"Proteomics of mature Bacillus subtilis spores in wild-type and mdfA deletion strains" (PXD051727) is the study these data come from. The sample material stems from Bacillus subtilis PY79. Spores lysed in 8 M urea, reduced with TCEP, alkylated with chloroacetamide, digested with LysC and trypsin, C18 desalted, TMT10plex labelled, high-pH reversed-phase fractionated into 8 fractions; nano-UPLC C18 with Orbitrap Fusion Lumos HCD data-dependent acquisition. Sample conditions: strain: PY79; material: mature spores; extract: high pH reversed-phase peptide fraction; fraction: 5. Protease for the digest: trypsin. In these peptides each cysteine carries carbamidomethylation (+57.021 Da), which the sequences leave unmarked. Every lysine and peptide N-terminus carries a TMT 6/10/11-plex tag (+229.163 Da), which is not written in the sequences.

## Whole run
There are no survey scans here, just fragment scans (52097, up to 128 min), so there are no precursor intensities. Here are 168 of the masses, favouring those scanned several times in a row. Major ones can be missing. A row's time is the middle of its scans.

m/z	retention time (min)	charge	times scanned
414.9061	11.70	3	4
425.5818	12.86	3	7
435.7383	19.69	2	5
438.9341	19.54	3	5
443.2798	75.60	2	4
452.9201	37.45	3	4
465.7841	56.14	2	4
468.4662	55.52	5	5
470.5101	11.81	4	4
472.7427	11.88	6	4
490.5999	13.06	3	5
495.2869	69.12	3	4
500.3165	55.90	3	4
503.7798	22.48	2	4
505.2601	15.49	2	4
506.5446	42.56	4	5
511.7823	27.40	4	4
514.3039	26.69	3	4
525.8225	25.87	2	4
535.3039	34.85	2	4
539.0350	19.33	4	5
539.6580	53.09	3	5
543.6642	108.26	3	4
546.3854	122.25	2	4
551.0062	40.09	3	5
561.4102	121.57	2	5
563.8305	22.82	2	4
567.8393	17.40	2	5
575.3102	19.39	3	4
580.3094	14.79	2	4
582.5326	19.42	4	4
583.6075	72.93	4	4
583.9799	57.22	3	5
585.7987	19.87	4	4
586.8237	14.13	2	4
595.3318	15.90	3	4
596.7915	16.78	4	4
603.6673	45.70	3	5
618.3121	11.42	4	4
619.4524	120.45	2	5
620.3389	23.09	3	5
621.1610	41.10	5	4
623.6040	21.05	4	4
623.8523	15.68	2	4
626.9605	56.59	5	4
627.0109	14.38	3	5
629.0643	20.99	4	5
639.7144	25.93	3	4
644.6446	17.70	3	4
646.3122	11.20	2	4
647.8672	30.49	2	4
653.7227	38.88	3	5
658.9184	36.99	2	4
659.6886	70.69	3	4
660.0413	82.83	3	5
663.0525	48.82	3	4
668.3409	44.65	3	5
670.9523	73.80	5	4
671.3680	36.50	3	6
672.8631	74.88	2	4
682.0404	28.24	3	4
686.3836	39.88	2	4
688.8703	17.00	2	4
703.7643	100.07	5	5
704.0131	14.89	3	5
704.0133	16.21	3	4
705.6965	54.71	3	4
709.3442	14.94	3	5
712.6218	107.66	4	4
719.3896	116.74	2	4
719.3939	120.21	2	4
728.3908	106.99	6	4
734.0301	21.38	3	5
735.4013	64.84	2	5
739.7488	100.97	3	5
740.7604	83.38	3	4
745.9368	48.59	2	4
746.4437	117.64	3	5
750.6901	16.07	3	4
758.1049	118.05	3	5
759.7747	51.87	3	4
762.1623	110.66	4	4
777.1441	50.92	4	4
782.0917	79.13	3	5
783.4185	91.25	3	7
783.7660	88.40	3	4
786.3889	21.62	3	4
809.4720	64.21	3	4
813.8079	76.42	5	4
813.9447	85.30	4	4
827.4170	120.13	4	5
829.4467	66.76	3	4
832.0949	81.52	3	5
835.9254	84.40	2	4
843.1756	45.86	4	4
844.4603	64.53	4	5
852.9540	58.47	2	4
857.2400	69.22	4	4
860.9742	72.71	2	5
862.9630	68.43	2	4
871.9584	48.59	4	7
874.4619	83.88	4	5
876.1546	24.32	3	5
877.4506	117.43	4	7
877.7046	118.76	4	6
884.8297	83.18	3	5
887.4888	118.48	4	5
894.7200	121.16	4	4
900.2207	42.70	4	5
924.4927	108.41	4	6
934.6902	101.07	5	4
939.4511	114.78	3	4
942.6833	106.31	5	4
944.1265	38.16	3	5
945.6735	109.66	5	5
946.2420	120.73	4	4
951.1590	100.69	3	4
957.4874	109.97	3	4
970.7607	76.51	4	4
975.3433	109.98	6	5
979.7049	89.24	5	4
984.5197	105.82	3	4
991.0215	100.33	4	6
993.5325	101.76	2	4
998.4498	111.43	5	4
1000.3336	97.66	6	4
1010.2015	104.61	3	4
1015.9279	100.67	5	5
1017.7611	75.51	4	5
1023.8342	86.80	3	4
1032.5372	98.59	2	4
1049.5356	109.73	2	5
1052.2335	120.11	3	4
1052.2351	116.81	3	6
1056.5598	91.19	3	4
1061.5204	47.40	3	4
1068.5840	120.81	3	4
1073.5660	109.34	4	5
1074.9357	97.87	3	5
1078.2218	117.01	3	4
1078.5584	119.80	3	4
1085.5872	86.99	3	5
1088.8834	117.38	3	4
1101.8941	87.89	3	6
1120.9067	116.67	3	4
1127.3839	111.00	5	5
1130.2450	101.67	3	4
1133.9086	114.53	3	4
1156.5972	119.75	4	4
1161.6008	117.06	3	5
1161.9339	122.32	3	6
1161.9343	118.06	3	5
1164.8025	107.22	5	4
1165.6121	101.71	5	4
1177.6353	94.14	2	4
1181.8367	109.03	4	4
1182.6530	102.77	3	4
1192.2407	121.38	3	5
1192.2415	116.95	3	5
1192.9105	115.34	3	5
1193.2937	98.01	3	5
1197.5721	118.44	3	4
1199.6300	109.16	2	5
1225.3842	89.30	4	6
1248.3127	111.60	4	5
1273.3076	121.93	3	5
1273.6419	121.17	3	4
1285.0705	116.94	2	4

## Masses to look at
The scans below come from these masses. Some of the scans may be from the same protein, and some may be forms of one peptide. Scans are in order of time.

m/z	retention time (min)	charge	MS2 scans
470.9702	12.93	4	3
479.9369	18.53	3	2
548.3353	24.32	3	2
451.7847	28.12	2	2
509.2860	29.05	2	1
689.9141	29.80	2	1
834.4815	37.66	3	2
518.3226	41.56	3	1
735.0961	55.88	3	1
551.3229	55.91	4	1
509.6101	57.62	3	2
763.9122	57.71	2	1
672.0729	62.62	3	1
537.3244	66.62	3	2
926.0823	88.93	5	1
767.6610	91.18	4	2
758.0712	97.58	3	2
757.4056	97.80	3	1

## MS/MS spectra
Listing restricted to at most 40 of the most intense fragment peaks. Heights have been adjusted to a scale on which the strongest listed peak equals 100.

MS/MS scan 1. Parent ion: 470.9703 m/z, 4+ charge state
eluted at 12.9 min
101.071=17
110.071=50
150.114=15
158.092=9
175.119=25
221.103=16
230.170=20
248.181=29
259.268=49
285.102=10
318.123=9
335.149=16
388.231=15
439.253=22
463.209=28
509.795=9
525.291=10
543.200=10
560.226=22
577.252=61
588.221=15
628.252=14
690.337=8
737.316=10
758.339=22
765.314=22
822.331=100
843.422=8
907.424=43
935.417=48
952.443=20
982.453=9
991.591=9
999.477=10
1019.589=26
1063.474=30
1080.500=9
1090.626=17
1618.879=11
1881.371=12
Candidates, best first: none found

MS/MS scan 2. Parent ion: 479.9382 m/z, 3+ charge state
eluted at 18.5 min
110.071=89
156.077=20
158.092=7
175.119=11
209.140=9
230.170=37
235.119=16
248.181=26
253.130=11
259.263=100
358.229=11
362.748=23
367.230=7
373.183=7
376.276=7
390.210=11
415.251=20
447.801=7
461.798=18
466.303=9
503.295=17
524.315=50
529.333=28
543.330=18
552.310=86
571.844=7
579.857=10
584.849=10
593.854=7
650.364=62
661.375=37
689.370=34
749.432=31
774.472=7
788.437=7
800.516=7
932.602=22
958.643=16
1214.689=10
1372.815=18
Candidates, best first:
#1 QGHHVFIASGR 90%
Fragment assignments:
110.071 → Imm-H
158.092 → y1-NH3
175.119 → y1
230.170 → cleaved tag
358.229 → b1
373.183 → y4-NH3
390.210 → y4
415.251 → b2
503.295 → y5
524.315 → a3
552.310 → b3
650.364 → y6
661.375 → a4
689.370 → b4
749.432 → y7
788.437 → b5

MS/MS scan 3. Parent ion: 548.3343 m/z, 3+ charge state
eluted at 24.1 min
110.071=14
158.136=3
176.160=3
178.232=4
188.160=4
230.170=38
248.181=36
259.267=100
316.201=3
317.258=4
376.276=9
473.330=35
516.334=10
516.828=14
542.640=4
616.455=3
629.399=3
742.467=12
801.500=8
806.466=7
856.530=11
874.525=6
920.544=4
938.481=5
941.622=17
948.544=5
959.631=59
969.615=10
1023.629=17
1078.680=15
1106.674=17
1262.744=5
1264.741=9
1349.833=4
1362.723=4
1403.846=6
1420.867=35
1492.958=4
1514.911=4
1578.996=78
Candidates, best first:
#1 M[+15.9949]KEGIHPK 90%
Fragment assignments:
110.071 → Imm-H
230.170 → cleaved tag
376.276 → y1
473.330 → y2
856.530 → b4-CH4SO
920.544 → b4
969.615 → b5-CH4SO
1106.674 → b6-CH4SO

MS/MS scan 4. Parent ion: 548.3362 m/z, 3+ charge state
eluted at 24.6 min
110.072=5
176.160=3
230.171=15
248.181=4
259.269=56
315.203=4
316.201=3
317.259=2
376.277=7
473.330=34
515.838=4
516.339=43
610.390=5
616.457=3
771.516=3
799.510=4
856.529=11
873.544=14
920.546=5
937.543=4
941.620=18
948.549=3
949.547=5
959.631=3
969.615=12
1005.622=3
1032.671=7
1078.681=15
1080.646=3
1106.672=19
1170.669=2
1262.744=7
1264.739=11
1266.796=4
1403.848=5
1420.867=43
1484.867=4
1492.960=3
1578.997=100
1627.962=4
Candidates, best first:
#1 M[+15.9949]KEGIHPK 90%
Fragment assignments:
110.072 → Imm-H
230.171 → cleaved tag
376.277 → y1
473.330 → y2
610.390 → y3
799.510 → b3-CH4SO
856.529 → b4-CH4SO
969.615 → b5-CH4SO
1106.672 → b6-CH4SO
1170.669 → b6
1266.796 → y7

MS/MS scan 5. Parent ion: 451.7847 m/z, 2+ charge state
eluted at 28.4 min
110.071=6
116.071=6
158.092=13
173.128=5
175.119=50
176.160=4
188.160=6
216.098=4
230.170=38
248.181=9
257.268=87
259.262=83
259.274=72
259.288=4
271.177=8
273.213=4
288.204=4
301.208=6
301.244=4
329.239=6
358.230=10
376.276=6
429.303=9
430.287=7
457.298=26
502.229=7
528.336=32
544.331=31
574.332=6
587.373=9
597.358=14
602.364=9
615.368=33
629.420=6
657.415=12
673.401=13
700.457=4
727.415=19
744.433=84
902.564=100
Candidates, best first:
#1 AGVASLR 90%
Fragment assignments:
158.092 → y1-NH3
175.119 → y1
230.170 → cleaved tag
271.177 → y2-NH3
273.213 → a1
288.204 → y2
301.208 → b1
358.230 → b2
429.303 → a3
457.298 → b3
528.336 → b4
587.373 → a5
597.358 → b5-H2O
602.364 → y6
615.368 → b5
902.564 → prec

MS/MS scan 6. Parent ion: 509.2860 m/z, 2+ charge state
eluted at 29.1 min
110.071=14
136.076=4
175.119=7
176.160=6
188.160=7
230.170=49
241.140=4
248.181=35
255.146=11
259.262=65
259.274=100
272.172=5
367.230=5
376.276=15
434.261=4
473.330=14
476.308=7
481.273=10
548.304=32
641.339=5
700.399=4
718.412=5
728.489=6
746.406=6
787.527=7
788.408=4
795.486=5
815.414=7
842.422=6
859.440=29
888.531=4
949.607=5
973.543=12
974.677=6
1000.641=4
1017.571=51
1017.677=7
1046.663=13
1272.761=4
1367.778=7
Candidates, best first:
#1 FGNPTPR 90%
Fragment assignments:
175.119 → y1
230.170 → cleaved tag
255.146 → y2-NH3
272.172 → y2
434.261 → b2
548.304 → b3
641.339 → y6
718.412 → a5
746.406 → b5
1017.571 → prec

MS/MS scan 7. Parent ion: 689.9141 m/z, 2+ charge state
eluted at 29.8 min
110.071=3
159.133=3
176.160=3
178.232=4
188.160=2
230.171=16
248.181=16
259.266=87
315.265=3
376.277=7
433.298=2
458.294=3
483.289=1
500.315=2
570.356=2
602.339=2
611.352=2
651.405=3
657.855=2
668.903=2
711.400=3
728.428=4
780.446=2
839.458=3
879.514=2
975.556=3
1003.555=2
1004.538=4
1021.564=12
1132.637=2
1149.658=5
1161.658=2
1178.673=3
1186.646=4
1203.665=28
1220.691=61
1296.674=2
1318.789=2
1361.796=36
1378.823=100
Candidates, best first:
#1 GGRVEQFK 90%
Fragment assignments:
230.171 → cleaved tag
376.277 → y1
483.289 → b3-NH3
500.315 → b3
651.405 → y3
711.400 → b5-NH3
728.428 → b5
780.446 → y4
839.458 → b6-NH3
879.514 → y5
975.556 → a7
1003.555 → b7
1378.823 → prec

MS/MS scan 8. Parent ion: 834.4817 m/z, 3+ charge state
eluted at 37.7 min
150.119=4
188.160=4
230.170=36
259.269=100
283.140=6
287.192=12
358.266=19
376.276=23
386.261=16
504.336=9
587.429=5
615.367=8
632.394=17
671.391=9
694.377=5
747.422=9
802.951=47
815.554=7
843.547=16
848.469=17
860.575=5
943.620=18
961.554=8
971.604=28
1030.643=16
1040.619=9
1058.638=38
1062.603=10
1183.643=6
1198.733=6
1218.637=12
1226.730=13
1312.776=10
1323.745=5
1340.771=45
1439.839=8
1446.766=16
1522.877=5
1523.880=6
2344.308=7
Candidates, best first: no confident match

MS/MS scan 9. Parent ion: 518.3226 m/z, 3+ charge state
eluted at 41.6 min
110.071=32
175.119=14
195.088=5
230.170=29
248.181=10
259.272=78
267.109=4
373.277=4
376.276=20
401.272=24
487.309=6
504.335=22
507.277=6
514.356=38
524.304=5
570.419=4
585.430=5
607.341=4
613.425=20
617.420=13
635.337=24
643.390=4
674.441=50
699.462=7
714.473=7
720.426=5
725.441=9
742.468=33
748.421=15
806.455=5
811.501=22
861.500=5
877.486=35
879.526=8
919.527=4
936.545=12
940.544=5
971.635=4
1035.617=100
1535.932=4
Candidates, best first: unassigned

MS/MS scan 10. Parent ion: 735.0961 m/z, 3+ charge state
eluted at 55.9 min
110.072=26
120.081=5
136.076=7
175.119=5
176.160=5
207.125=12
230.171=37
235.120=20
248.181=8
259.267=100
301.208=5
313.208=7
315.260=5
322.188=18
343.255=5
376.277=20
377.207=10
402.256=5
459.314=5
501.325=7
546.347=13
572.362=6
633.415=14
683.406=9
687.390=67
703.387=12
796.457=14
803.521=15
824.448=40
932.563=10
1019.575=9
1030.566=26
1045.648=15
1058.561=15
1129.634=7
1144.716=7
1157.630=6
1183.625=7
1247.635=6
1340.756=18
Candidates, best first:
#1 ATVADHPHVLEGIGSLK isolated at M+1 99%
Fragment assignments:
110.072 → Imm-H
207.125 → HP-CO internal
230.171 → cleaved tag
235.120 → HP internal
301.208 → b1
376.277 → y1
402.256 → b2
501.325 → b3
572.362 → b4
633.415 → y4
687.390 → b5
796.457 → a6
803.521 → y6
824.448 → b6
932.563 → y7
1030.566 → a8
1045.648 → y8
1058.561 → b8
1129.634 → a9
1144.716 → y9
1157.630 → b9

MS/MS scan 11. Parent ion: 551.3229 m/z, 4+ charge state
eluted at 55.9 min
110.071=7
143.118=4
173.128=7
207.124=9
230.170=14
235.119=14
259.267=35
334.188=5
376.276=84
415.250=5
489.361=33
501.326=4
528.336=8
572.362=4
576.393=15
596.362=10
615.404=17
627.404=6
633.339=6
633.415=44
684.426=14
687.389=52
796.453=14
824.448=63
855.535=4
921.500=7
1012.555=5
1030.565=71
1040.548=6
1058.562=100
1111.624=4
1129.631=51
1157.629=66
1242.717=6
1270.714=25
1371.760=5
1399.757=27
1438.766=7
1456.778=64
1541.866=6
Candidates, best first:
#1 ATVADHPHVLEGIGSLK 99%
Fragment assignments:
110.071 → Imm-H
207.124 → HP-CO internal
230.170 → cleaved tag
235.119 → HP internal
334.188 → PHV internal
376.276 → y1
489.361 → y2
501.326 → b3
572.362 → b4
576.393 → y3
615.404 → y4-H2O
633.339 → PHVLEG internal
633.415 → y4
687.389 → b5
796.453 → a6
824.448 → b6
921.500 → b7
1030.565 → a8
1040.548 → b8-H2O
1058.562 → b8
1129.631 → a9
1157.629 → b9
1242.717 → a10
1270.714 → b10
1371.760 → a11
1399.757 → b11
1438.766 → b12-H2O
1456.778 → b12

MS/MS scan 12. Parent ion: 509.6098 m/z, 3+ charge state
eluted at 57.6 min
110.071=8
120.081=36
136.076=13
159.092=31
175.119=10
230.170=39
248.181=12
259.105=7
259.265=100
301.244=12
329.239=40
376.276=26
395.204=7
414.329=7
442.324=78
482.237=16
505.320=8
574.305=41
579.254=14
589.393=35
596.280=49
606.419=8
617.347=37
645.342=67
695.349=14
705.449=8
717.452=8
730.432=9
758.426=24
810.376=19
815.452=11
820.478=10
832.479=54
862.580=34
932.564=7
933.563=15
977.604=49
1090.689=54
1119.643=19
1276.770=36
Candidates, best first:
#1 VIFQDVNSGYR 99%
Fragment assignments:
120.081 → Imm-F
136.076 → Imm-Y
175.119 → y1
230.170 → cleaved tag
259.105 → NSG internal
301.244 → a1
329.239 → b1
395.204 → y3
414.329 → a2
442.324 → b2
482.237 → y4
579.254 → y5-NH3
589.393 → b3
596.280 → y5
695.349 → y6
717.452 → b4
810.376 → y7
815.452 → b5-NH3
832.479 → b5

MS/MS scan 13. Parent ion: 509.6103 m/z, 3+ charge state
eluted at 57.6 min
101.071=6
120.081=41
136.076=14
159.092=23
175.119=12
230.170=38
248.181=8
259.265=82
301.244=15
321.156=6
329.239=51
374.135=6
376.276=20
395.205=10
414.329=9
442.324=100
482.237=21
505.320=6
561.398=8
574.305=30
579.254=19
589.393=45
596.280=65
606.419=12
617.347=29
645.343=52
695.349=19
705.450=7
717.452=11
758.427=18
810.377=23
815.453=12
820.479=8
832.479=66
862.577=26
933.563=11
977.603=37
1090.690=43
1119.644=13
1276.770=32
The same precursor as scan 12 and at about the same time. The peaks in common include scan 12's b4, b5, y1, y3, y4, y5, y6 and y7.
Candidates, best first:
#1 VIFQDVNSGYR 99%
Fragment assignments:
101.071 → Imm-Q
120.081 → Imm-F
136.076 → Imm-Y
175.119 → y1
230.170 → cleaved tag
301.244 → a1
321.156 → y2-NH3
329.239 → b1
395.205 → y3
414.329 → a2
442.324 → b2
482.237 → y4
561.398 → a3
579.254 → y5-NH3
589.393 → b3
596.280 → y5
695.349 → y6
717.452 → b4
810.377 → y7
815.453 → b5-NH3
832.479 → b5

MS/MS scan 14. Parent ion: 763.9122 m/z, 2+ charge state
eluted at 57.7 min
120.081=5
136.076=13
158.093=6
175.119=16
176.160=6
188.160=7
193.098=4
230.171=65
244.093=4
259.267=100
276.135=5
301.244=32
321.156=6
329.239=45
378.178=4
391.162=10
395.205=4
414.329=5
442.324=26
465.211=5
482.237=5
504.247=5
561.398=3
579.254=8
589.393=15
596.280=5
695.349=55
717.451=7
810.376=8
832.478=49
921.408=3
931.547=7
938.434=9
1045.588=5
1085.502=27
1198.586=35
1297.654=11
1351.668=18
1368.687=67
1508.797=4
The same neutral mass as scan 13, at another charge and at about the same time. Recurring here: that scan's b4, b5, y1, y3, y4, y5, y6 and y7.
Candidates, best first:
#1 VIFQDVNSGYR 99%
Fragment assignments:
120.081 → Imm-F
136.076 → Imm-Y
158.093 → y1-NH3
175.119 → y1
230.171 → cleaved tag
244.093 → QD internal
276.135 → FQ internal
301.244 → a1
321.156 → y2-NH3
329.239 → b1
378.178 → y3-NH3
391.162 → FQD internal
395.205 → y3
414.329 → a2
442.324 → b2
465.211 → y4-NH3
482.237 → y4
504.247 → IFQD internal
561.398 → a3
579.254 → y5-NH3
589.393 → b3
596.280 → y5
695.349 → y6
717.451 → b4
810.376 → y7
832.478 → b5
921.408 → y8-NH3
931.547 → b6
938.434 → y8
1045.588 → b7
1085.502 → y9
1198.586 → y10

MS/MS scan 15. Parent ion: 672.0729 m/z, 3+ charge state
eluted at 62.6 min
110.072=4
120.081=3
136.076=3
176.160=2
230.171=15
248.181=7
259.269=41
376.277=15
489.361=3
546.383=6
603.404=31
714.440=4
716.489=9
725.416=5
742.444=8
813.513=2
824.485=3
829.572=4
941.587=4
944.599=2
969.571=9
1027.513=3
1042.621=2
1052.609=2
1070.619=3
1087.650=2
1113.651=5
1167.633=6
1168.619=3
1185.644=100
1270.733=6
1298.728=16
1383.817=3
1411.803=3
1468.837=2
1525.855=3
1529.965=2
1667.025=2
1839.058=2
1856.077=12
Candidates, best first:
#1 IRNEVQTDLIGGIK 99%
Fragment assignments:
230.171 → cleaved tag
376.277 → y1
489.361 → y2
546.383 → y3
603.404 → y4
716.489 → y5
725.416 → b4-NH3
742.444 → b4
824.485 → b5-NH3
829.572 → y6
944.599 → y7
969.571 → b6
1042.621 → a7
1052.609 → b7-H2O
1070.619 → b7
1167.633 → b8-H2O
1168.619 → b8-NH3
1185.644 → b8
1270.733 → a9
1298.728 → b9
1383.817 → y11-H2O
1411.803 → b10
1468.837 → b11
1525.855 → b12

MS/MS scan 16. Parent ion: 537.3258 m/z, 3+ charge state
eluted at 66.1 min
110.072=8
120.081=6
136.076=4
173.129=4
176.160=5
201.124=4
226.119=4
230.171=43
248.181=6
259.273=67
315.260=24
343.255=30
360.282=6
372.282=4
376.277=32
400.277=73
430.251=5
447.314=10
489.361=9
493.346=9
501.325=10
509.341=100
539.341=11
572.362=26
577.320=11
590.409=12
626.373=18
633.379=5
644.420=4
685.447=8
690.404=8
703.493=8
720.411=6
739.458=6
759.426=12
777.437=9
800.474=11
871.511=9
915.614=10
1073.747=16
Candidates, best first:
#1 ISAAIN[+0.9840]ALSYK 99%
Fragment assignments:
136.076 → Imm-Y
230.171 → cleaved tag
315.260 → a1
343.255 → b1
376.277 → y1
501.325 → b3
539.341 → y2
572.362 → b4
626.373 → y3
685.447 → b5
739.458 → y4
800.474 → b6
871.511 → b7

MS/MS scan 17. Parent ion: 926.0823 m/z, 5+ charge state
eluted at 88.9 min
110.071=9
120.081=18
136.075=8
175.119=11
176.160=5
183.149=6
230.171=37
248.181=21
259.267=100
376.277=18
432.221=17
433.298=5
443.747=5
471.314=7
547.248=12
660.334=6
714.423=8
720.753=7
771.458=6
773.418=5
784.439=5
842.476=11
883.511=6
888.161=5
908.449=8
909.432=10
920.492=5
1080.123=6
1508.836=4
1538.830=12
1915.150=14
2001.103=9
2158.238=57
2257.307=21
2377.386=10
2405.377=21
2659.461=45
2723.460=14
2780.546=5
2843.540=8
Candidates, best first: no reliable match

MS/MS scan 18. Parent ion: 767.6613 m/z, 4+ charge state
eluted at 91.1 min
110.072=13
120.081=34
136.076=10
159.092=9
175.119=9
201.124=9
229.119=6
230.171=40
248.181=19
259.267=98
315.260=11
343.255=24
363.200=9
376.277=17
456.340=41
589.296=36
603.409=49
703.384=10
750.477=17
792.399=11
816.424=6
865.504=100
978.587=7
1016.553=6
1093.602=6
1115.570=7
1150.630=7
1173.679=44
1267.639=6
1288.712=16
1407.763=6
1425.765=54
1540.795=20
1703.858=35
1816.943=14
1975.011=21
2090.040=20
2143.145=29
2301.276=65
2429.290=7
Candidates, best first:
#1 LIFFDIDGTIYDHDKNIPESTR 99%
Fragment assignments:
110.072 → Imm-H
120.081 → Imm-F
136.076 → Imm-Y
175.119 → y1
201.124 → DI-CO internal
229.119 → DI internal
230.171 → cleaved tag
315.260 → a1
343.255 → b1
363.200 → y3
456.340 → b2
589.296 → y5
603.409 → b3
750.477 → b4
816.424 → y7
865.504 → b5
978.587 → b6
1150.630 → b8
1173.679 → y8
1288.712 → y9
1407.763 → y10-H2O
1425.765 → y10
1540.795 → y11
1703.858 → y12
1816.943 → y13
1975.011 → y15
2090.040 → y16

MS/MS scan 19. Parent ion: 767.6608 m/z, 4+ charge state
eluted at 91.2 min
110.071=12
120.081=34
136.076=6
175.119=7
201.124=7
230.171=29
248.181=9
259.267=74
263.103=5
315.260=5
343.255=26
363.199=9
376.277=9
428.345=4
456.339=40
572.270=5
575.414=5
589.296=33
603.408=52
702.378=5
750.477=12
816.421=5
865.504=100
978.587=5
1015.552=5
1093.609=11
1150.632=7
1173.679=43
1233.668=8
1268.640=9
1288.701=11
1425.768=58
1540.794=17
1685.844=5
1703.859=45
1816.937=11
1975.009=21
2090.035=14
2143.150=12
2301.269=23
Same precursor as scan 18 and at about the same time. The peaks in common include scan 18's y8, y9, y10, y11, y12, y13, y15 and y16.
Candidates, best first:
#1 LIFFDIDGTIYDHDKNIPESTR 99%
Fragment assignments:
110.071 → Imm-H
120.081 → Imm-F
136.076 → Imm-Y
175.119 → y1
230.171 → cleaved tag
263.103 → FD internal
315.260 → a1
343.255 → b1
363.199 → y3
428.345 → a2
456.339 → b2
572.270 → y5-NH3
575.414 → a3
589.296 → y5
603.408 → b3
702.378 → y6
750.477 → b4
816.421 → y7
865.504 → b5
978.587 → b6
1093.609 → b7
1150.632 → b8
1173.679 → y8
1233.668 → b9-H2O
1288.701 → y9
1425.768 → y10
1540.794 → y11
1685.844 → y12-H2O
1703.859 → y12
1816.937 → y13
1975.009 → y15
2090.035 → y16

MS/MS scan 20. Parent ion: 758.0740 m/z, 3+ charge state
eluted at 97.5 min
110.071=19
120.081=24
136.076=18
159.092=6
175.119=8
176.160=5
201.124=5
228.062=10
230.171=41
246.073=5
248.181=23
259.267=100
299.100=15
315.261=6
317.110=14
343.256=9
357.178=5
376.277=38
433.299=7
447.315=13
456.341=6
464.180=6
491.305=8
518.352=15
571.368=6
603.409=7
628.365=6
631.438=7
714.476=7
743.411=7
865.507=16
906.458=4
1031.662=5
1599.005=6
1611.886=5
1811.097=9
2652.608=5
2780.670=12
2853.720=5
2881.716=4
Candidates, best first:
#1 LIFFDIDGTIYDHDK isolated at M+2 99%
Fragment assignments:
110.071 → Imm-H
120.081 → Imm-F
136.076 → Imm-Y
230.171 → cleaved tag
315.261 → a1
343.256 → b1
376.277 → y1
456.341 → b2
491.305 → y2
603.409 → b3
628.365 → y3
865.507 → b5
906.458 → y5

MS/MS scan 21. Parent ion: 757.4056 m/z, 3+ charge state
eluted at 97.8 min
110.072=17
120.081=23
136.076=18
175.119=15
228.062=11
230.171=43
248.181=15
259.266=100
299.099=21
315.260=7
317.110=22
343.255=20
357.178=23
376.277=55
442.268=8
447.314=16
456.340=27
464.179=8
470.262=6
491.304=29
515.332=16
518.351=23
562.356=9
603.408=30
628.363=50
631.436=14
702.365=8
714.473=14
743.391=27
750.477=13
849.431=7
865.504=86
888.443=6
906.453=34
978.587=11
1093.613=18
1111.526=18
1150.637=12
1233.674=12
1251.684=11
Compared with scan 19, the neutral mass is about 797.42 Da lighter. The peaks in common include that scan's b1, b2, b3, b4, b5, b6, b7 and b8. Shifted by that mass: scan 19's y10 to 628.363 (y3 here), y11 to 743.391 (y4 here), y12 to 906.453 (y5 here).
Candidates, best first:
#1 LIFFDIDGTIYDHDK 99%
Fragment assignments:
110.072 → Imm-H
120.081 → Imm-F
136.076 → Imm-Y
230.171 → cleaved tag
315.260 → a1
343.255 → b1
376.277 → y1
456.340 → b2
491.304 → y2
603.408 → b3
628.363 → y3
743.391 → y4
750.477 → b4
865.504 → b5
888.443 → y5-H2O
906.453 → y5
978.587 → b6
1093.613 → b7
1150.637 → b8
1233.674 → b9-H2O
1251.684 → b9

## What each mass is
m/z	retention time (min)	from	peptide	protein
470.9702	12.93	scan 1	unknown	-
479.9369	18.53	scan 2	QGHHVFIASGR	ykrA
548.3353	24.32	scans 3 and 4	M[+15.9949]KEGIHPK	rpmE2
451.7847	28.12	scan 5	AGVASLR	atpH
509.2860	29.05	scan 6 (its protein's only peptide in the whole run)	FGNPTPR	pyrD (rests on one peptide)
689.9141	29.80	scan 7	GGRVEQFK	rpmE2
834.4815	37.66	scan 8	unknown	-
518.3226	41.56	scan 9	unknown	-
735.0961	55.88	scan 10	ATVADHPHVLEGIGSLK isolated at M+1	ykrA
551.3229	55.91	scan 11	ATVADHPHVLEGIGSLK	ykrA
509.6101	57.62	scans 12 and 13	VIFQDVNSGYR	rpmE2
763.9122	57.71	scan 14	VIFQDVNSGYR	rpmE2
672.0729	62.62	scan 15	IRNEVQTDLIGGIK	atpH
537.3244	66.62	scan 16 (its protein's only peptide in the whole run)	ISAAIN[+0.9840]ALSYK	ycsN (rests on one peptide)
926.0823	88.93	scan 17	unknown	-
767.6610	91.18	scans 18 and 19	LIFFDIDGTIYDHDKNIPESTR	ykrA
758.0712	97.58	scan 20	LIFFDIDGTIYDHDK isolated at M+2	ykrA
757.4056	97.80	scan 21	LIFFDIDGTIYDHDK	ykrA

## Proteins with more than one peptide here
- Scans 2, 10, 11, 18, 19, 20 and 21: 4 peptides of Putative phosphatase YkrA (ykrA, Q45494). These scans cover residues 5-26, 35-45 and 111-127 of its 257 residues.
- Scans 3, 4, 7, 12, 13 and 14: 3 peptides of Large ribosomal subunit protein bL31B (rpmE2, O34967). These scans cover residues 1-8, 12-22 and 68-75 of its 82 residues.
- Scans 5 and 15: 2 peptides of ATP synthase subunit delta (atpH, P37811). These scans cover residues 133-153 of its 181 residues.